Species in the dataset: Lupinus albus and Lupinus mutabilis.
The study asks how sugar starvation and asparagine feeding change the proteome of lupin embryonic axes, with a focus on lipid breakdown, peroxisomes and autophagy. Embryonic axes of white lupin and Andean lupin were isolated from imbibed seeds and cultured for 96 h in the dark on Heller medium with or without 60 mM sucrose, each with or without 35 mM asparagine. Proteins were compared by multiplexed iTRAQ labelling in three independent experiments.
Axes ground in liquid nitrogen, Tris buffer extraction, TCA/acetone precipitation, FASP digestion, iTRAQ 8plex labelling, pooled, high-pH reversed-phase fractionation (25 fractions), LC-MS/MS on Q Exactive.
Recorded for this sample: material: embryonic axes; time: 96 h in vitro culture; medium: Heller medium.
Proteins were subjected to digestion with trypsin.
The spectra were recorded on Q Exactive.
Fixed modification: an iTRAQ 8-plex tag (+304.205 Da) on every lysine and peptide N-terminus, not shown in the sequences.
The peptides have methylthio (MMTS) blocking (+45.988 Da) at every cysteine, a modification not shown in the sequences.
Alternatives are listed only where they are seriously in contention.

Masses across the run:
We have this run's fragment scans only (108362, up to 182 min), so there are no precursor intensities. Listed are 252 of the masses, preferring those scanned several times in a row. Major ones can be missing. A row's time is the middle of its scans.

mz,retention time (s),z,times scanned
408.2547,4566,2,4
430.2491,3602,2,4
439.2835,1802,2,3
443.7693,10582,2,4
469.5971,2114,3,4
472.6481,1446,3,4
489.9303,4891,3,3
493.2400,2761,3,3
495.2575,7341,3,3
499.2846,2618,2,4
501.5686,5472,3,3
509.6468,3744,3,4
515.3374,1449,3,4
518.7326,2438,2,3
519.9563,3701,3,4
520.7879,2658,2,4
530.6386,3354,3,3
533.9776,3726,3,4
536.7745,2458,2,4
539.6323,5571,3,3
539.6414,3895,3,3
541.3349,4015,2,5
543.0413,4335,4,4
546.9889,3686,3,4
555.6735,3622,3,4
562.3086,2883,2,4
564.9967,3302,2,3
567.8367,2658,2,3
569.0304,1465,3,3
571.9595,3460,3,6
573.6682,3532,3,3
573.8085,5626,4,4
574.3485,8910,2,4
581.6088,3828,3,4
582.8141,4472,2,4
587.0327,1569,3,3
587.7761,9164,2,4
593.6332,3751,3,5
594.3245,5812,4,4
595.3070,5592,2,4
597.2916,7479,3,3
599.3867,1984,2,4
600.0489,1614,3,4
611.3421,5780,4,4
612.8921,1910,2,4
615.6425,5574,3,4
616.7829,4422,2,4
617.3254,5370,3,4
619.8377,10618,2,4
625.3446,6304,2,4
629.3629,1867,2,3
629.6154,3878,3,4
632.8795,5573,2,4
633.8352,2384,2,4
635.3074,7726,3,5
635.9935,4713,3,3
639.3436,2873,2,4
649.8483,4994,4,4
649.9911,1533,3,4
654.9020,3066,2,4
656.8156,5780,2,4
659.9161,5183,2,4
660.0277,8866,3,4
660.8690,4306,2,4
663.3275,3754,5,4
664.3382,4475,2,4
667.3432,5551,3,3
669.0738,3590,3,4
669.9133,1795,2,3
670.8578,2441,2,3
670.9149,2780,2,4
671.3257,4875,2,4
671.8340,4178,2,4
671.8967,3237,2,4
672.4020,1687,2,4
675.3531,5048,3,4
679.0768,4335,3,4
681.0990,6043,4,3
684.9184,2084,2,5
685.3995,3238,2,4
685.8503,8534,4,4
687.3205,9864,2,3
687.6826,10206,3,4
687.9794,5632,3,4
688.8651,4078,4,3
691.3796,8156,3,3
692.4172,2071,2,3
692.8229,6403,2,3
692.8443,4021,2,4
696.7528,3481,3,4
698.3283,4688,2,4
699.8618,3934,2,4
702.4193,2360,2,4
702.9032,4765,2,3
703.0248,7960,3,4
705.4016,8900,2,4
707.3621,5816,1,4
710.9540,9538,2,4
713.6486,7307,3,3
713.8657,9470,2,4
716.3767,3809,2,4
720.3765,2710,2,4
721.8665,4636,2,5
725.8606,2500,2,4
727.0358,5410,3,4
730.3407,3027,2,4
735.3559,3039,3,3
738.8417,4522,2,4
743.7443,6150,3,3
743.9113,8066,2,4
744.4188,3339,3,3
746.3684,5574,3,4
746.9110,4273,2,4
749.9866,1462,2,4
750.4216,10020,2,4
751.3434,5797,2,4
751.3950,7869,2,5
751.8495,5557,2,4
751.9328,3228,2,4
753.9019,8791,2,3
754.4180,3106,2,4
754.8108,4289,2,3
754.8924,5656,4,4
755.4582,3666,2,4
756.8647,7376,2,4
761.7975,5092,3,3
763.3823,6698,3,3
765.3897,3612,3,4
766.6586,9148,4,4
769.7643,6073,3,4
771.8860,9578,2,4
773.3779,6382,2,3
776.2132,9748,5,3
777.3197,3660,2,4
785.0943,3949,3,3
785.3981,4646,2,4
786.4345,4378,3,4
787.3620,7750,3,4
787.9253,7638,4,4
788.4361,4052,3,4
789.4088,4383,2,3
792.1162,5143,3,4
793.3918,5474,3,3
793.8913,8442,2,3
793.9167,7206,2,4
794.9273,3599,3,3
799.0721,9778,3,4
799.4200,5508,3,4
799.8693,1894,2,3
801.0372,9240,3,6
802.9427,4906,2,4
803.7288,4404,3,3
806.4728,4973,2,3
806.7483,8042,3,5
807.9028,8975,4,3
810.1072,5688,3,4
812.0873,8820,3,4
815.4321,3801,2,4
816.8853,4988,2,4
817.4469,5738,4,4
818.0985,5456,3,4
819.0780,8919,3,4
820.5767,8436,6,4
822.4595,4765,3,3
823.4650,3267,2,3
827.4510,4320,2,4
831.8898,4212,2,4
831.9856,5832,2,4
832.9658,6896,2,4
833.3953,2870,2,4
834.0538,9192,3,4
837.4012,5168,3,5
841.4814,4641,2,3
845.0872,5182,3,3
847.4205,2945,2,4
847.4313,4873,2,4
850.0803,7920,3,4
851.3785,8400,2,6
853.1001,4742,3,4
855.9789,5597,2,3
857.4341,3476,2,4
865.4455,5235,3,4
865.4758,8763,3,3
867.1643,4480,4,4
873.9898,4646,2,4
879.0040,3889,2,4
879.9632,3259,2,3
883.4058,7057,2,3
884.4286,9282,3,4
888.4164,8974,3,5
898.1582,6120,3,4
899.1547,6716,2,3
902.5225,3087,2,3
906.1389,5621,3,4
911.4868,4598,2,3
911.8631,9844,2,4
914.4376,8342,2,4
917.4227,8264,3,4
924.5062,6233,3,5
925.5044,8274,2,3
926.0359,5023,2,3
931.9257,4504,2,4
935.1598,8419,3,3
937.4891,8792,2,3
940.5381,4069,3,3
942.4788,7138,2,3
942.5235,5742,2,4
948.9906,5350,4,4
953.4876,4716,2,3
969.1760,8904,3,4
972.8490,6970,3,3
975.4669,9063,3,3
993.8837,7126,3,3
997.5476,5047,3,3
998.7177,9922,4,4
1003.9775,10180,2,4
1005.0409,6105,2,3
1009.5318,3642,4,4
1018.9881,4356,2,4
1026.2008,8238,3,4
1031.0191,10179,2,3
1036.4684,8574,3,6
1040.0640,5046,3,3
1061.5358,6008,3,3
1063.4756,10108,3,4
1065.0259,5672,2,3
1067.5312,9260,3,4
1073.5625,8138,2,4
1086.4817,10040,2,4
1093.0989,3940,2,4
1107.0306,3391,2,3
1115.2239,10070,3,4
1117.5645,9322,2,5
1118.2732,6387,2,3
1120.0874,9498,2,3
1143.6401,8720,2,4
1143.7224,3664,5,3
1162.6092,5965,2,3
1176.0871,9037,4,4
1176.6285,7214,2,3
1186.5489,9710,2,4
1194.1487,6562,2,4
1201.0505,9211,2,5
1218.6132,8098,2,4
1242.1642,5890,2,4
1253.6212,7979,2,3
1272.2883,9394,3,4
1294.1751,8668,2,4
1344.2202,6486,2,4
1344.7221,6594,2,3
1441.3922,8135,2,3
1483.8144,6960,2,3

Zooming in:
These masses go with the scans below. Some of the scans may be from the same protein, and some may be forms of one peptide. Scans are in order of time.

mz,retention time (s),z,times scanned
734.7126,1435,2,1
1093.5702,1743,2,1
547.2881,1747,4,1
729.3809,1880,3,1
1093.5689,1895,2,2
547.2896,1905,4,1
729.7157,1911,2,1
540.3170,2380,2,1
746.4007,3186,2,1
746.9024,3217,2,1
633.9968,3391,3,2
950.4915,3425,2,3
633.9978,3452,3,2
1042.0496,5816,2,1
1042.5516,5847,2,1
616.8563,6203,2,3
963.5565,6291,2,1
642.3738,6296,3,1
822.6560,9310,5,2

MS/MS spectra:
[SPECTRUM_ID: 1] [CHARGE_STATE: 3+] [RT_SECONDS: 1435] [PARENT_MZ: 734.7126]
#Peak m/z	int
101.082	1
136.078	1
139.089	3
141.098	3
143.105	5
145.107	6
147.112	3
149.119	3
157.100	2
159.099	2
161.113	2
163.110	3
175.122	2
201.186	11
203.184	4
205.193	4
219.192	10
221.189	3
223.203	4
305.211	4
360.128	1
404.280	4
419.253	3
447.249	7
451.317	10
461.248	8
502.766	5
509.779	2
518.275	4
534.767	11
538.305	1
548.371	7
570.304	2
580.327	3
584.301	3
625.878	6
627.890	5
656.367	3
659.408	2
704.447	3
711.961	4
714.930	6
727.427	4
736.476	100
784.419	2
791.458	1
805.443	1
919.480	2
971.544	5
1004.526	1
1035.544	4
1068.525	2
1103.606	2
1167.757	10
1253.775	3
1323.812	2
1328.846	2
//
Call: VHDAGHM[+15.9949]VPM[+15.9949]DQPK
Probability correct: 0.99
From: Carboxypeptidase (Lalb_Chr03g0036241, A0A6A4QVS1, Lupinus albus)
Fragment assignments: 534.767: b7²⁺; 451.317: y1; 461.248: b6²⁺; 548.371: y2; 971.544: y6-CH4SO; 305.211: whole tag; 1035.544: y6; 518.275: y6²⁺; 404.280: b1; 584.301: b8²⁺; 656.367: b3; 784.419: b5; 659.408: y3-NH3; 1068.525: b7; 1004.526: b7-CH4SO; 791.458: y4

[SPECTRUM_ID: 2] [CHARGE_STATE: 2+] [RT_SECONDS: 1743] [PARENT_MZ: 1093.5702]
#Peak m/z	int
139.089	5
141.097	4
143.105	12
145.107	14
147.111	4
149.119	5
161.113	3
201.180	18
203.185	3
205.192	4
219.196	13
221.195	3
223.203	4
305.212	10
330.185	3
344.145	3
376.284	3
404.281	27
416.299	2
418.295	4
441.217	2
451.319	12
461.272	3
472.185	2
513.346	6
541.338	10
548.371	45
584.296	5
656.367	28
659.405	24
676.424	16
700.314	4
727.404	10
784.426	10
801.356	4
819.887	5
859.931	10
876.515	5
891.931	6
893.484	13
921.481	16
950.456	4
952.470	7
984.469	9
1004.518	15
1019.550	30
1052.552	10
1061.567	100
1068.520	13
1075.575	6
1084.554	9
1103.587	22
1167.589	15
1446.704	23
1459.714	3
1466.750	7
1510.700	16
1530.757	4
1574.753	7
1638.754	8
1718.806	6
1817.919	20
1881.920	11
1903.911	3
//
Against scan 1, the neutral mass is about 15.99 Da lighter. The peaks in common include that scan's b1, b3, b5, b7, b8²⁺, y1 and y2. Shifted by that mass: that scan's y6 to 1019.550.
Call: VHDAGHM[+15.9949]VPMDQPK
Probability correct: 0.99
From: Carboxypeptidase (Lalb_Chr03g0036241, A0A6A4QVS1, Lupinus albus)
Fragment assignments: 1061.567: p-CH4SO²⁺; 548.371: y2; 1019.550: y6; 656.367: b3; 404.281: b1; 659.405: y3-NH3; 1446.704: b11-CH4SO; 1103.587: b8-CH4SO; 1510.700: b11; 676.424: y3; 921.481: b6; 1004.518: b7-CH4SO; 1167.589: b8; 1068.520: b7; 893.484: a6; 451.319: y1; 541.338: b2; 305.212: whole tag; 859.931: y13-CH4SO²⁺; 784.426: b5; 727.404: b4; 1084.554: p-H2O²⁺; 1638.754: b12; 1718.806: b13-NH3; 891.931: y13²⁺; 513.346: a2; 584.296: b8²⁺; 819.887: b12²⁺; 1530.757: y11; 376.284: a1; 472.185: internal PMDQ

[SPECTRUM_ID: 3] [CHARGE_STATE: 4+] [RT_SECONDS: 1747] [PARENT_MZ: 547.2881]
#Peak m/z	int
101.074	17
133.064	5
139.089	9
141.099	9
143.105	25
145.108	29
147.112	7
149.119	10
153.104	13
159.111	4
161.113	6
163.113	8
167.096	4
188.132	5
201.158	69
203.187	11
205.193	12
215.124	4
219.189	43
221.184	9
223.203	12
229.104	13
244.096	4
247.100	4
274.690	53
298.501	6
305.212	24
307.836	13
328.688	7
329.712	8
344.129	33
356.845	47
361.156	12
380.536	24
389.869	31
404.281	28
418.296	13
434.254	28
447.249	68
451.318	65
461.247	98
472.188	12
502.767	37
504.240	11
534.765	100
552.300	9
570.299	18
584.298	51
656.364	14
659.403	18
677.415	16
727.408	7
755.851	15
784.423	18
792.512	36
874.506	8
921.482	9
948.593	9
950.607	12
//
Same neutral mass as scan 2, at another charge and at about the same time. The peaks in common include scan 2's b1, b3, b4, b5, b6, b8²⁺ and y1.
Call: VHDAGHM[+15.9949]VPMDQPK
Probability correct: 0.99
From: Carboxypeptidase (Lalb_Chr03g0036241, A0A6A4QVS1, Lupinus albus)
Fragment assignments: 534.765: b7²⁺; 461.247: b6²⁺; 451.318: y1; 274.690: y2²⁺; 584.298: b8²⁺; 356.845: b7³⁺; 344.129: internal PMD; 389.869: b8³⁺; 404.281: b1; 305.212: whole tag; 659.403: y3-NH3; 784.423: b5; 755.851: b11²⁺; 656.364: b3; 307.836: b6³⁺; 472.188: internal PMDQ; 504.240: b11³⁺; 921.482: b6; 727.408: b4; 328.688: b3²⁺

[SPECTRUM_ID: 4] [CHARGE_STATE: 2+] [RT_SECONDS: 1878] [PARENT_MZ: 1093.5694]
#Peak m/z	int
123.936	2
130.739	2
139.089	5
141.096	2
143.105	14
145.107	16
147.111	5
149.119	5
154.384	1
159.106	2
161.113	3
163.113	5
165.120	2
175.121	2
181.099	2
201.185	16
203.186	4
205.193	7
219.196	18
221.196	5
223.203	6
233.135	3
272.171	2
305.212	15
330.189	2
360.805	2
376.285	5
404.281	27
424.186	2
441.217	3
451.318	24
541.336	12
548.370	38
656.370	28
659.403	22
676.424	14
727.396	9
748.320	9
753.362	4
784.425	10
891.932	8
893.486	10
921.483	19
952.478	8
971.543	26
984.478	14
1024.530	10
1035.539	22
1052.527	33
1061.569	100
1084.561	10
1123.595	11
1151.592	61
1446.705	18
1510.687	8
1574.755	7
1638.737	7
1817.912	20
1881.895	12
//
The same neutral mass as scan 3, in a different charge state, but 2 min later. A modification may sit on another residue here, which would move the fragments between the two sites. Shared peaks include scan 3's b1, b3, b4, b5, b6 and y1.
Call: VHDAGHMVPM[+15.9949]DQPK
Probability correct: 0.99
From: Carboxypeptidase (Lalb_Chr03g0036241, A0A6A4QVS1, Lupinus albus)
Fragment assignments: 1061.569: p-CH4SO²⁺; 1151.592: b8; 548.370: y2; 1052.527: b7; 656.370: b3; 404.281: b1; 971.543: y6-CH4SO; 451.318: y1; 1035.539: y6; 659.403: y3-NH3; 921.483: b6; 1446.705: b11-CH4SO; 305.212: whole tag; 676.424: y3; 541.336: b2; 1123.595: a8; 893.486: a6; 784.425: b5; 1024.530: a7; 1084.561: p-H2O²⁺; 727.396: b4; 1510.687: b11; 891.932: y13²⁺; 1638.737: b12; 376.285: a1

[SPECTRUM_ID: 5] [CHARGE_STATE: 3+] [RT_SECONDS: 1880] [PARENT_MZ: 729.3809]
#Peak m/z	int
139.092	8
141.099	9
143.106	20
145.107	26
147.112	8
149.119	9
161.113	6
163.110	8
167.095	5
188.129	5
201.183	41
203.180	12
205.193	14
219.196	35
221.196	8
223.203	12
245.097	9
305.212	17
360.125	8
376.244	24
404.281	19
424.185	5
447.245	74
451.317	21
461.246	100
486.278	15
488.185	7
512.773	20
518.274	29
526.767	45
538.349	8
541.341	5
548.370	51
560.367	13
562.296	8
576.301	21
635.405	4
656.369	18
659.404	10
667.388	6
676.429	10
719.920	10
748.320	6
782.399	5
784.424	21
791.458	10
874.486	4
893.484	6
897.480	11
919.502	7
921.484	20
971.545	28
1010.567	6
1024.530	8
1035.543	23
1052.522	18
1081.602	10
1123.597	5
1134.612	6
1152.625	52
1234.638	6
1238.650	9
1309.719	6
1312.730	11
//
The same neutral mass as scan 3, in a different charge state, but 2 min later. A modification may sit on another residue here, which would move the fragments between the two sites. Shared peaks include that scan's b1, b3, b5, b6, b6²⁺ and y1.
Call: VHDAGHMVPM[+15.9949]DQPK
Probability correct: 0.99
From: Carboxypeptidase (Lalb_Chr03g0036241, A0A6A4QVS1, Lupinus albus)
Fragment assignments: 461.246: b6²⁺; 548.370: y2; 526.767: b7²⁺; 518.274: y6²⁺; 971.545: y6-CH4SO; 1035.543: y6; 784.424: b5; 451.317: y1; 576.301: b8²⁺; 921.484: b6; 404.281: b1; 656.369: b3; 1052.522: b7; 305.212: whole tag; 486.278: y6-CH4SO²⁺; 659.404: y3-NH3; 791.458: y4; 676.429: y3; 245.097: internal PM[+15.9949]; 1024.530: a7; 360.125: internal PM[+15.9949]D; 488.185: internal PM[+15.9949]DQ; 1134.612: y7; 893.484: a6; 541.341: b2

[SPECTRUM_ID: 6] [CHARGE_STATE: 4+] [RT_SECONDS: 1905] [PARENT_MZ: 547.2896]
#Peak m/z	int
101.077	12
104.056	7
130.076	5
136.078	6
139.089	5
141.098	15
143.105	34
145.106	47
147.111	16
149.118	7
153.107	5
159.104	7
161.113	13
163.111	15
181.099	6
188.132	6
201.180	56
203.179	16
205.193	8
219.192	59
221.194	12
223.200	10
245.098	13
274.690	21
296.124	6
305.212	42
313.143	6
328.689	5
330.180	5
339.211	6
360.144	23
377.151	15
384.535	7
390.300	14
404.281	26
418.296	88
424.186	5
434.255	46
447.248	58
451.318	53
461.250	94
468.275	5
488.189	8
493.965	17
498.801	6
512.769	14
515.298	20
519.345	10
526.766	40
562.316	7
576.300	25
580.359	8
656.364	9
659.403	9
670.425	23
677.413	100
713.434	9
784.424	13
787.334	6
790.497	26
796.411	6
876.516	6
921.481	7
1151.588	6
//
The same neutral mass as scan 2, in a different charge state, but 3 min later. A modification may sit on another residue here, which would move the fragments between the two sites. The peaks in common include that scan's b1, b3, b5, b6 and y1.
Call: VHDAGHMVPM[+15.9949]DQPK
Probability correct: 0.99
From: Carboxypeptidase (Lalb_Chr03g0036241, A0A6A4QVS1, Lupinus albus)
Fragment assignments: 461.250: b6²⁺; 451.318: y1; 305.212: whole tag; 526.766: b7²⁺; 404.281: b1; 576.300: b8²⁺; 274.690: y2²⁺; 784.424: b5; 659.403: y3-NH3; 656.364: b3; 921.481: b6; 384.535: b8³⁺; 1151.588: b8; 328.689: b3²⁺

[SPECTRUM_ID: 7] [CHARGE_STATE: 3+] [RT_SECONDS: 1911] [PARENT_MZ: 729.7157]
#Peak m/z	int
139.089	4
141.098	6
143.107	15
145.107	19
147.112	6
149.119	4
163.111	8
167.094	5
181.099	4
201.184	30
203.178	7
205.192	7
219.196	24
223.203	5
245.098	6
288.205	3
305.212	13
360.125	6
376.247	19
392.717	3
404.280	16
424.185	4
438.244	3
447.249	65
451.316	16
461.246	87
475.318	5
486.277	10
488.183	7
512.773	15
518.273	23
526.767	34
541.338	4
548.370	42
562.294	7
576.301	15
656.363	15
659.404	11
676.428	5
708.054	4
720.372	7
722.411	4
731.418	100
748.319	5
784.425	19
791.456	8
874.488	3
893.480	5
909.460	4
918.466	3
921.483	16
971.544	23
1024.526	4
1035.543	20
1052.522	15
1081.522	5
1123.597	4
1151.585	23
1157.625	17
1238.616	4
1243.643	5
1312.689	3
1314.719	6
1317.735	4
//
Call: VHDAGHMVPM[+15.9949]DQPK picked at isotope +1
Probability correct: 0.95
From: Carboxypeptidase (Lalb_Chr03g0036241, A0A6A4QVS1, Lupinus albus)
Fragment assignments: 461.246: b6²⁺; 548.370: y2; 526.767: b7²⁺; 518.273: y6²⁺; 971.544: y6-CH4SO; 1151.585: b8; 1035.543: y6; 784.425: b5; 404.280: b1; 921.483: b6; 451.316: y1; 576.301: b8²⁺; 1052.522: b7; 656.363: b3; 305.212: whole tag; 659.404: y3-NH3; 486.277: y6-CH4SO²⁺; 791.456: y4; 488.183: internal PM[+15.9949]DQ; 676.428: y3; 541.338: b2; 1123.597: a8; 1024.526: a7; 392.717: b5²⁺; 874.488: y5-CH4SO

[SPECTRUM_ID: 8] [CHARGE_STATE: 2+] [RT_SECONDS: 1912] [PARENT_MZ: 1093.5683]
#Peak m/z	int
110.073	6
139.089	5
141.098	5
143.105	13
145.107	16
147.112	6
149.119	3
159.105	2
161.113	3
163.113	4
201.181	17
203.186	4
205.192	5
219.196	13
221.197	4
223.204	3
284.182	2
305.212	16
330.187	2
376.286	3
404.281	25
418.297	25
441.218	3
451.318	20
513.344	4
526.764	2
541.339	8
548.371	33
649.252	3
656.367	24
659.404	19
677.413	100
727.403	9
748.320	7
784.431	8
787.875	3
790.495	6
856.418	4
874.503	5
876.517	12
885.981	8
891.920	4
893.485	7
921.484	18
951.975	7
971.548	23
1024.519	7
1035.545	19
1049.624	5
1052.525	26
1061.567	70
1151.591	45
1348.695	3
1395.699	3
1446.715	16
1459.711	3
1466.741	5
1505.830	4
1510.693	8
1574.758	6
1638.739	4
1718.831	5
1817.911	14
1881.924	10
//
Same neutral mass as scan 5, at another charge. Recurring here: scan 5's b3, b5, b6, b7, b7²⁺, y1, y2 and y6.
Call: VHDAGHMVPM[+15.9949]DQPK
Probability correct: 0.99
From: Carboxypeptidase (Lalb_Chr03g0036241, A0A6A4QVS1, Lupinus albus)
Fragment assignments: 1061.567: p-CH4SO²⁺; 1151.591: b8; 548.371: y2; 1052.525: b7; 404.281: b1; 656.367: b3; 971.548: y6-CH4SO; 451.318: y1; 659.404: y3-NH3; 1035.545: y6; 921.484: b6; 305.212: whole tag; 1446.715: b11-CH4SO; 727.403: b4; 784.431: b5; 1510.693: b11; 541.339: b2; 893.485: a6; 110.073: immonium H; 1574.758: b12-CH4SO; 513.344: a2; 891.920: y13²⁺; 376.286: a1; 526.764: b7²⁺

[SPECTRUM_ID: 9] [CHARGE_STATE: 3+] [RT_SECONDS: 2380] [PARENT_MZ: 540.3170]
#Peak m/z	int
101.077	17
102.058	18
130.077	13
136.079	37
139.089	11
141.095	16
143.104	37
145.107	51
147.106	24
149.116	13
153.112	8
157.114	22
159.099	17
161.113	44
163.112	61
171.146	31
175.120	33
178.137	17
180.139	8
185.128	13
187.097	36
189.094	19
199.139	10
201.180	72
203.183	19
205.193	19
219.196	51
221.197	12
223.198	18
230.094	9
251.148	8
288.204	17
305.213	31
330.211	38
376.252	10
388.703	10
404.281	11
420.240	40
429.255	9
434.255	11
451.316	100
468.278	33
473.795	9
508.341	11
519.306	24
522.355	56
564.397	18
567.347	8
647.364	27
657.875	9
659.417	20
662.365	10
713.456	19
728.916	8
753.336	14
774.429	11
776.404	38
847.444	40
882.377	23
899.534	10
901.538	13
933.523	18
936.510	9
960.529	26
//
Call: DVQEALHAK
Probability correct: 0.99
From: Carboxypeptidase (LLUT_LOCUS18166, A0AAV1X684, Lupinus luteus)
Fragment assignments: 451.316: y1; 522.355: y2; 847.444: b5; 420.240: b1; 776.404: b4; 330.211: y3²⁺; 305.213: whole tag; 647.364: b3; 960.529: b6; 519.306: b2; 659.417: y3

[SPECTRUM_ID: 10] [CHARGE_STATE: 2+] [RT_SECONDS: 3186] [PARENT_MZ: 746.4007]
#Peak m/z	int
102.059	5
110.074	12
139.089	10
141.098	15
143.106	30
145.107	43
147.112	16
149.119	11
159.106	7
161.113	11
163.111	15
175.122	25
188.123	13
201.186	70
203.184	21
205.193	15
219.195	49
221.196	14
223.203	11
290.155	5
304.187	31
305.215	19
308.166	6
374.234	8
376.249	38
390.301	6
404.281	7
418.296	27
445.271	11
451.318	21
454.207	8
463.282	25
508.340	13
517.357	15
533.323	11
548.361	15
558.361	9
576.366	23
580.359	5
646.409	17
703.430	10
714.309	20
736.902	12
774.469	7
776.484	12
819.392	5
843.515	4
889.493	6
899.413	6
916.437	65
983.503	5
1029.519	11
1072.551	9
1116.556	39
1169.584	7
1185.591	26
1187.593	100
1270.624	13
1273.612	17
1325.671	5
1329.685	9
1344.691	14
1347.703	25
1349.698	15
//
Call: ASLPGLSEEER
Probability correct: 0.90
From: NADH:ubiquinone reductase (non-electrogenic) (Lalb_Chr09g0327331, A0A6A4Q0P3, Lupinus albus)
Fragment assignments: 916.437: y8; 1116.556: y10; 376.249: b1; 463.282: b2; 175.122: y1; 576.366: b3; 305.215: whole tag; 1029.519: y9; 445.271: b2-H2O; 558.361: b3-H2O; 899.413: y8-NH3; 819.392: y7; 843.515: b6

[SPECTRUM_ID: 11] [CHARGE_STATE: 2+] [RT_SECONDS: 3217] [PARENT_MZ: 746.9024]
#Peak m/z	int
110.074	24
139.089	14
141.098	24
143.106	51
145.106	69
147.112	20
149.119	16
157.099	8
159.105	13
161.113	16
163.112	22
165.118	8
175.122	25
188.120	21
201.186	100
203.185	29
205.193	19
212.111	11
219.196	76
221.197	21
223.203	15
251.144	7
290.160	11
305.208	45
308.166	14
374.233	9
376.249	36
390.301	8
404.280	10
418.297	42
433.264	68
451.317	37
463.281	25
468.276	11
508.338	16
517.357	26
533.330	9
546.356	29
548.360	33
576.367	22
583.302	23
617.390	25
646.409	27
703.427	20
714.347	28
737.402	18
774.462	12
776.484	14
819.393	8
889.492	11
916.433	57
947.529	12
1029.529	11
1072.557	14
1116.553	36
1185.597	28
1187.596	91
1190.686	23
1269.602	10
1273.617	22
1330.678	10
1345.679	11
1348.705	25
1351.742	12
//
Call: ASLPGLSEEER picked at isotope +1
Probability correct: 0.70
From: NADH:ubiquinone reductase (non-electrogenic) (Lalb_Chr09g0327331, A0A6A4Q0P3, Lupinus albus), if the peptide is right
Fragment assignments: 916.433: y8; 1116.553: y10; 376.249: b1; 175.122: y1; 463.281: b2; 576.367: b3; 737.402: p-H2O²⁺; 1029.529: y9; 819.393: y7

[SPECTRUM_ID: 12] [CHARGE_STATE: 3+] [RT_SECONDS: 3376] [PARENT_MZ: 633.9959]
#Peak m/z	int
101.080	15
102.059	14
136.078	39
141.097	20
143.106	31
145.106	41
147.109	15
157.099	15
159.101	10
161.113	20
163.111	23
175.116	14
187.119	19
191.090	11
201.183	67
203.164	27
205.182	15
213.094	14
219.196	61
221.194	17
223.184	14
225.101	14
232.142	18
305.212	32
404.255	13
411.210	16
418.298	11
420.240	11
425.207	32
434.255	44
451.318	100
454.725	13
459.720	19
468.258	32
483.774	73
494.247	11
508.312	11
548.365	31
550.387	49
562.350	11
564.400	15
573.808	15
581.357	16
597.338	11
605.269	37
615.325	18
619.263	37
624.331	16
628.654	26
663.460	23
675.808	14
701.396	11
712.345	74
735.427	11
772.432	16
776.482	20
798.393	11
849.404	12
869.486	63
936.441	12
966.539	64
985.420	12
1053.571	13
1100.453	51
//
Call: ECLSSDDHLVK
Probability correct: 0.99
From: Putative importin-beta domain, importin subunit beta-1 (Lalb_Chr09g0332141, A0A6A4Q115, Lupinus albus)
Fragment assignments: 451.318: y1; 1100.453: b7; 550.387: y2; 434.255: b1; 619.263: b8²⁺; 305.212: whole tag; 663.460: y3; 675.808: b9²⁺; 985.420: b6

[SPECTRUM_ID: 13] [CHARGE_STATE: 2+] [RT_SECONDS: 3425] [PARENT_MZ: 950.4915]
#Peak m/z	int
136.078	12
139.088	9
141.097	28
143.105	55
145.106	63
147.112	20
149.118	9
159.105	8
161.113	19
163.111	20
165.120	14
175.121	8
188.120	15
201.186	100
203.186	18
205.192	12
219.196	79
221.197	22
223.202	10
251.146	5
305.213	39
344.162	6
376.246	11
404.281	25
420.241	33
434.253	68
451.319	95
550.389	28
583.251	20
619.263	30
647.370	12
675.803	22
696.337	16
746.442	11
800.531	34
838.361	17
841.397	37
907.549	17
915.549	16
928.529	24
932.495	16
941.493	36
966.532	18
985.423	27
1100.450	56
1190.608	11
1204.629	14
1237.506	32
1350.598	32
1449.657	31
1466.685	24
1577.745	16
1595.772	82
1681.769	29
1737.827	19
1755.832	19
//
The same neutral mass as scan 12, in a different charge state. The peaks in common include scan 12's b1, b6, b7, b8²⁺, b9²⁺, y1 and y2.
Call: ECLSSDDHLVK
Probability correct: 0.99
From: Putative importin-beta domain, importin subunit beta-1 (Lalb_Chr09g0332141, A0A6A4Q115, Lupinus albus)
Fragment assignments: 451.319: y1; 434.253: b1; 1100.450: b7; 305.213: whole tag; 941.493: p-H2O²⁺; 800.531: y4; 1237.506: b8; 1350.598: b9; 1449.657: b10; 619.263: b8²⁺; 550.389: y2; 985.423: b6; 675.803: b9²⁺; 583.251: b2; 915.549: y5; 696.337: b3; 1204.629: y8

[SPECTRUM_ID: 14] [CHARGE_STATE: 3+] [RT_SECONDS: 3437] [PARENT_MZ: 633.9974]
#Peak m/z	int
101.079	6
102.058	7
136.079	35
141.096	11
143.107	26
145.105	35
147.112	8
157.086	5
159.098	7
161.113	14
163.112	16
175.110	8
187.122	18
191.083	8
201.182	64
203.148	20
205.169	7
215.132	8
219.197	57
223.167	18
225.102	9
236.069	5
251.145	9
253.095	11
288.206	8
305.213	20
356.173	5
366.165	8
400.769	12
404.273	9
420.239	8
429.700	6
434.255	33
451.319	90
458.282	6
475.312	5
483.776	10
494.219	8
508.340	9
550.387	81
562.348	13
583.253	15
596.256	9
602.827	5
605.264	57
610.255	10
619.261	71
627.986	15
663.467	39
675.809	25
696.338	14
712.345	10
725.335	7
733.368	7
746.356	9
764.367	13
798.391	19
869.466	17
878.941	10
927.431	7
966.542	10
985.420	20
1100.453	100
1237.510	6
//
Same neutral mass as scan 13, in a different charge state and at about the same time. Recurring here: that scan's b3, b6, b7, b8, b8²⁺, b9²⁺, y1 and y2.
Call: ECLSSDDHLVK
Probability correct: 0.99
From: Putative importin-beta domain, importin subunit beta-1 (Lalb_Chr09g0332141, A0A6A4Q115, Lupinus albus)
Fragment assignments: 1100.453: b7; 451.319: y1; 550.387: y2; 619.261: b8²⁺; 663.467: y3; 434.255: b1; 675.809: b9²⁺; 305.213: whole tag; 985.420: b6; 583.253: b2; 627.986: p-H2O³⁺; 696.338: b3; 400.769: y4²⁺; 253.095: internal DH; 610.255: b8-H2O²⁺; 725.335: b10²⁺; 1237.510: b8; 458.282: y5²⁺; 602.827: y8²⁺

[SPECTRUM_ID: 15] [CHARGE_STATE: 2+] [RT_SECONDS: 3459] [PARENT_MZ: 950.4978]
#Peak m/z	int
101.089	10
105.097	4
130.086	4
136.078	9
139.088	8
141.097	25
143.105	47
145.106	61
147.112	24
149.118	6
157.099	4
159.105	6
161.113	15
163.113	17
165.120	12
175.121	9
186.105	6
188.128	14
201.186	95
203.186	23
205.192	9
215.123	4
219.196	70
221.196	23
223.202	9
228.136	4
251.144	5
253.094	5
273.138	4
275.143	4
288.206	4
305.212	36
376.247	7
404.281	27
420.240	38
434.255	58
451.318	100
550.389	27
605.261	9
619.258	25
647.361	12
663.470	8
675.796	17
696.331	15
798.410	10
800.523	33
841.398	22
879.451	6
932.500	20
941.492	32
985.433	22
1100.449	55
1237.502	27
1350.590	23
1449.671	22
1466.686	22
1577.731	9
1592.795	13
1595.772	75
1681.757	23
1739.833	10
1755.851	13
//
The same neutral mass as scan 14, in a different charge state and at about the same time. Shared peaks include that scan's b6, b7, b8, b8²⁺, b9²⁺, y1, y2 and y3.
Call: ECLSSDDHLVK
Probability correct: 0.90
From: Putative importin-beta domain, importin subunit beta-1 (Lalb_Chr09g0332141, A0A6A4Q115, Lupinus albus)
Fragment assignments: 451.318: y1; 434.255: b1; 1100.449: b7; 305.212: whole tag; 800.523: y4; 941.492: p-H2O²⁺; 1237.502: b8; 550.389: y2; 619.258: b8²⁺; 1350.590: b9; 1449.671: b10; 985.433: b6; 675.796: b9²⁺; 696.331: b3; 663.470: y3

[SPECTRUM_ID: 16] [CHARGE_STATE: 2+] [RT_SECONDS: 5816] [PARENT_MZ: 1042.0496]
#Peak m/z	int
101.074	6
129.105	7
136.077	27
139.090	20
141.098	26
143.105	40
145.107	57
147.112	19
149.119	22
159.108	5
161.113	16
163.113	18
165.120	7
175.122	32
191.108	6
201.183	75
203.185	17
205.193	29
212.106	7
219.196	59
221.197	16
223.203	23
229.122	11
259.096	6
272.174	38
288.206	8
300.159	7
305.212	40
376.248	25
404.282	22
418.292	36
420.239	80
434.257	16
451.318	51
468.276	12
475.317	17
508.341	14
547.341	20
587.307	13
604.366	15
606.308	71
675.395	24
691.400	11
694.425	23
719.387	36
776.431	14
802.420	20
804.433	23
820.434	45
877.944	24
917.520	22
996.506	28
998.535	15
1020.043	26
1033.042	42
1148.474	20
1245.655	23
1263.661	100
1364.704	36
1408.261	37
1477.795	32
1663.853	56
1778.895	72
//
Call: DGEITPGISSEEYILR
Probability correct: 0.90
From: Putative xaa-Pro aminopeptidase (Lalb_Chr06g0167431, A0A6A4QDK7, Lupinus albus)
Fragment assignments: 1263.661: y11; 420.239: b1; 606.308: b3; 1663.853: y15; 820.434: b5; 1033.042: p-H2O²⁺; 305.212: whole tag; 1364.704: y12; 719.387: b4; 175.122: y1; 1477.795: y13; 996.506: y8; 136.077: immonium Y; 675.395: y5-H2O; 804.433: y6-H2O; 1245.655: y11-H2O; 802.420: b5-H2O; 288.206: y2; 300.159: internal GEI

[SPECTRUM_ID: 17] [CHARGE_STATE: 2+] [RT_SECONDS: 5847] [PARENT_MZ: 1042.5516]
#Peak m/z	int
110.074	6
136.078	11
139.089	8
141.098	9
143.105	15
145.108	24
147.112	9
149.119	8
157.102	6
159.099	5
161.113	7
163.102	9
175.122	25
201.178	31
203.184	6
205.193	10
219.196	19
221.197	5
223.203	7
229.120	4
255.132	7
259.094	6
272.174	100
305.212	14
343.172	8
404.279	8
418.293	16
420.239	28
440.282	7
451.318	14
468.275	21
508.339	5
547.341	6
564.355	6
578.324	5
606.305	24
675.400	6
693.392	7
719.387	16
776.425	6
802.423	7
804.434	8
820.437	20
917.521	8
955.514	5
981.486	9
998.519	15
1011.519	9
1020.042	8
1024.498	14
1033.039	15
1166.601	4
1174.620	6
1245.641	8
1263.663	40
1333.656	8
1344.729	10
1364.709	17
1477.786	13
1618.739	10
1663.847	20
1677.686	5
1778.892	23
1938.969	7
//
Call: DGEITPGISSEEYILR picked at isotope +1
Probability correct: 0.99
From: Putative xaa-Pro aminopeptidase (Lalb_Chr06g0167431, A0A6A4QDK7, Lupinus albus)
Fragment assignments: 1263.663: y11; 420.239: b1; 175.122: y1; 606.305: b3; 1663.847: y15; 820.437: b5; 1364.709: y12; 719.387: b4; 1033.039: p-H2O²⁺; 305.212: whole tag; 1477.786: y13; 136.078: immonium Y; 1245.641: y11-H2O; 804.434: y6-H2O; 802.423: b5-H2O; 693.392: y5; 1174.620: b9; 564.355: y4; 1166.601: y10

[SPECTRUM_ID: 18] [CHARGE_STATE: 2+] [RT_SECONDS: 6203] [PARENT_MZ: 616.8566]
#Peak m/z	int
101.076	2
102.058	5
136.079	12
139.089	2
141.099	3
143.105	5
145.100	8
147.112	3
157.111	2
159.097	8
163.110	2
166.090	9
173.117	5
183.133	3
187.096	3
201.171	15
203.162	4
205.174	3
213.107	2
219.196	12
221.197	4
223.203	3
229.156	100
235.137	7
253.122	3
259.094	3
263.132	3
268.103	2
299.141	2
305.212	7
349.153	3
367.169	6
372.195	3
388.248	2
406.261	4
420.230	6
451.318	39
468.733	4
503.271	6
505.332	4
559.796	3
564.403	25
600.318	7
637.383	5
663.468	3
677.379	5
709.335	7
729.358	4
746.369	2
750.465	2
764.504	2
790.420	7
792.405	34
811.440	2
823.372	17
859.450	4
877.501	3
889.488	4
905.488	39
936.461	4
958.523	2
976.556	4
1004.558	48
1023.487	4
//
Call: TVGDDIVPL
Probability correct: 0.98
From: Putative importin-beta domain, importin subunit beta-1 (Lalb_Chr09g0332141, A0A6A4Q115, Lupinus albus)
Fragment assignments: 229.156: y2; 1004.558: b7; 905.488: b6; 792.405: b5; 305.212: whole tag; 677.379: b4; 406.261: b1; 505.332: b2; 877.501: a6

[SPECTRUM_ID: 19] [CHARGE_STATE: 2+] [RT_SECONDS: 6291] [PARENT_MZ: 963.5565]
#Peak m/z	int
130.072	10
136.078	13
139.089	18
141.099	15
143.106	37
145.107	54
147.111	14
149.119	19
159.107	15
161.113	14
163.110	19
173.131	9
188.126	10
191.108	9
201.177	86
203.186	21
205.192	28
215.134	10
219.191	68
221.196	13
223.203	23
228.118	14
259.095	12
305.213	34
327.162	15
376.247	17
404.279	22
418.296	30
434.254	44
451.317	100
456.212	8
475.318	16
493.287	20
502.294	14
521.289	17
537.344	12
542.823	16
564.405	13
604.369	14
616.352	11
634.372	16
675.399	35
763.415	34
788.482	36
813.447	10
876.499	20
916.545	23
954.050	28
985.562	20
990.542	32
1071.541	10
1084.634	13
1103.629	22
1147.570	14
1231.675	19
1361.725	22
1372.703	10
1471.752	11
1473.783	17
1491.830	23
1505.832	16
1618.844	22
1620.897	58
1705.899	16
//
Call: ESIELNIEELK picked at isotope +1
Probability correct: 0.99
From: NADH:ubiquinone reductase (non-electrogenic) (Lalb_Chr09g0327331, A0A6A4Q0P3, Lupinus albus)
Fragment assignments: 451.317: y1; 434.254: b1; 305.213: whole tag; 763.415: b4; 990.542: b6; 954.050: p-H2O²⁺; 1491.830: y10; 1361.725: b9; 1103.629: b7; 876.499: b5; 493.287: a2; 521.289: b2; 634.372: b3; 564.405: y2; 616.352: b3-H2O

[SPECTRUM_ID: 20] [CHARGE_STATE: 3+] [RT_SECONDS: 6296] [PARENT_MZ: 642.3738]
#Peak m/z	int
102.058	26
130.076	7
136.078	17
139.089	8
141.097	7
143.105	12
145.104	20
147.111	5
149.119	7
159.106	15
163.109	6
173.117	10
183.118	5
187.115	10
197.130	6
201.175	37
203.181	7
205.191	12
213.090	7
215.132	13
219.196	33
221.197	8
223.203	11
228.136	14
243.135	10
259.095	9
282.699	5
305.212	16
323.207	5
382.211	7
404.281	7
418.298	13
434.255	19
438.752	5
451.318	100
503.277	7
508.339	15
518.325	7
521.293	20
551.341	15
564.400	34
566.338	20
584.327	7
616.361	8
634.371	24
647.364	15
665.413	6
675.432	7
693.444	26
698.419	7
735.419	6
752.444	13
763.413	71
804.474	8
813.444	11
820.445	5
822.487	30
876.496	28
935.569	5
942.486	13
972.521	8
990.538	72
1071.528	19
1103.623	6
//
Call: ESIELNIEELK
Probability correct: 0.99
From: NADH:ubiquinone reductase (non-electrogenic) (Lalb_Chr09g0327331, A0A6A4Q0P3, Lupinus albus)
Fragment assignments: 451.318: y1; 990.538: b6; 763.413: b4; 564.400: y2; 822.487: y4; 876.496: b5; 693.444: y3; 634.371: b3; 434.255: b1; 305.212: whole tag; 228.136: internal LN; 243.135: internal IE; 804.474: y4-H2O; 972.521: b6-H2O; 616.361: b3-H2O; 675.432: y3-H2O; 503.277: b2-H2O; 1103.623: b7; 735.419: a4; 935.569: y5

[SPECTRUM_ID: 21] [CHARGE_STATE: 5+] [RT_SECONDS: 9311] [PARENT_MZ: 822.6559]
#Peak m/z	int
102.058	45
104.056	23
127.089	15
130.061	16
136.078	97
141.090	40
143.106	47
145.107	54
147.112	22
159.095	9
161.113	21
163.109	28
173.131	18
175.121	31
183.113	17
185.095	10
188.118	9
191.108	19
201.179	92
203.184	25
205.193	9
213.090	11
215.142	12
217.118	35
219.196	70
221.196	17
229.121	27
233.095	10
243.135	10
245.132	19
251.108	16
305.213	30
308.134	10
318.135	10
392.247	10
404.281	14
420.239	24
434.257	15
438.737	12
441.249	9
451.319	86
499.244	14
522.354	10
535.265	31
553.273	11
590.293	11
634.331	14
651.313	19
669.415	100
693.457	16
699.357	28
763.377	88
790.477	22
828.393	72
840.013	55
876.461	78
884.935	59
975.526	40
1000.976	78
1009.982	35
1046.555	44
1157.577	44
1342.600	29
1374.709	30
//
Call: N[+0.9840]DDEDAKEELYSLVTVVEIPKDELK
Probability correct: 0.90
From: Putative ribosomal protein L31e (Lalb_Chr14g0375281, A0A6A4PGM3, Lupinus albus)
Fragment assignments: 669.415: y6²⁺; 136.078: immonium Y; 451.319: y1; 1000.976: b12-H2O²⁺; 828.393: b9²⁺; 884.935: b10²⁺; 840.013: y9²⁺; 1157.577: b15-H2O²⁺; 1009.982: b12²⁺; 535.265: b2; 305.213: whole tag; 699.357: b7²⁺; 420.239: b1; 790.477: y8²⁺; 392.247: a1

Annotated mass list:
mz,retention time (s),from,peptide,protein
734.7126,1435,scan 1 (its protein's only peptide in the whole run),VHDAGHM[+15.9949]VPM[+15.9949]DQPK,Carboxypeptidase (A0A6A4QVS1) (rests on one peptide)
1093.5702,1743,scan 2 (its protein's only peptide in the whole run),VHDAGHM[+15.9949]VPMDQPK,Carboxypeptidase (A0A6A4QVS1) (rests on one peptide)
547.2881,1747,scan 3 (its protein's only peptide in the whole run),VHDAGHM[+15.9949]VPMDQPK,Carboxypeptidase (A0A6A4QVS1) (rests on one peptide)
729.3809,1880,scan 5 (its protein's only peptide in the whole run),VHDAGHMVPM[+15.9949]DQPK,Carboxypeptidase (A0A6A4QVS1) (rests on one peptide)
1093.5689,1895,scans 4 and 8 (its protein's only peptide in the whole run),VHDAGHMVPM[+15.9949]DQPK,Carboxypeptidase (A0A6A4QVS1) (rests on one peptide)
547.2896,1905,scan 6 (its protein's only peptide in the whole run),VHDAGHMVPM[+15.9949]DQPK,Carboxypeptidase (A0A6A4QVS1) (rests on one peptide)
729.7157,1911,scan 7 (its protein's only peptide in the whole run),VHDAGHMVPM[+15.9949]DQPK picked at isotope +1,Carboxypeptidase (A0A6A4QVS1) (rests on one peptide)
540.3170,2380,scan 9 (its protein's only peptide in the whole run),DVQEALHAK,Carboxypeptidase (A0AAV1X684) (rests on one peptide)
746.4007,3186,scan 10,ASLPGLSEEER,NADH:ubiquinone reductase (non-electrogenic) (A0A6A4Q0P3)
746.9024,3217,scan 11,ASLPGLSEEER picked at isotope +1 (uncertain),"NADH:ubiquinone reductase (non-electrogenic) (A0A6A4Q0P3), if the peptide is right"
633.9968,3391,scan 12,ECLSSDDHLVK,"Putative importin-beta domain, importin subunit beta-1 (A0A6A4Q115)"
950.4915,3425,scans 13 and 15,ECLSSDDHLVK,"Putative importin-beta domain, importin subunit beta-1 (A0A6A4Q115)"
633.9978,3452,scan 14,ECLSSDDHLVK,"Putative importin-beta domain, importin subunit beta-1 (A0A6A4Q115)"
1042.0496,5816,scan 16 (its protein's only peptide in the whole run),DGEITPGISSEEYILR,Putative xaa-Pro aminopeptidase (A0A6A4QDK7) (rests on one peptide)
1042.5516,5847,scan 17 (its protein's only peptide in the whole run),DGEITPGISSEEYILR picked at isotope +1,Putative xaa-Pro aminopeptidase (A0A6A4QDK7) (rests on one peptide)
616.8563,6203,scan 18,TVGDDIVPL,"Putative importin-beta domain, importin subunit beta-1 (A0A6A4Q115)"
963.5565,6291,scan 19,ESIELNIEELK picked at isotope +1,NADH:ubiquinone reductase (non-electrogenic) (A0A6A4Q0P3)
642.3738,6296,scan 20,ESIELNIEELK,NADH:ubiquinone reductase (non-electrogenic) (A0A6A4Q0P3)
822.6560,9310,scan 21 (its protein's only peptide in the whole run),N[+0.9840]DDEDAKEELYSLVTVVEIPKDELK,Putative ribosomal protein L31e (A0A6A4PGM3) (rests on one peptide)

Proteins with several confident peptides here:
- Scans 10, 19 and 20: 2 peptides of NADH:ubiquinone reductase (non-electrogenic) (Lalb_Chr09g0327331, A0A6A4Q0P3, Lupinus albus). These scans cover residues 204-214 and 441-451 of its 578 residues. Scan 11 may belong here too.
- Scans 12, 13, 14, 15 and 18: 2 peptides of Putative importin-beta domain, importin subunit beta-1 (Lalb_Chr09g0332141, A0A6A4Q115, Lupinus albus). These scans cover residues 358-366 and 842-852 of its 868 residues.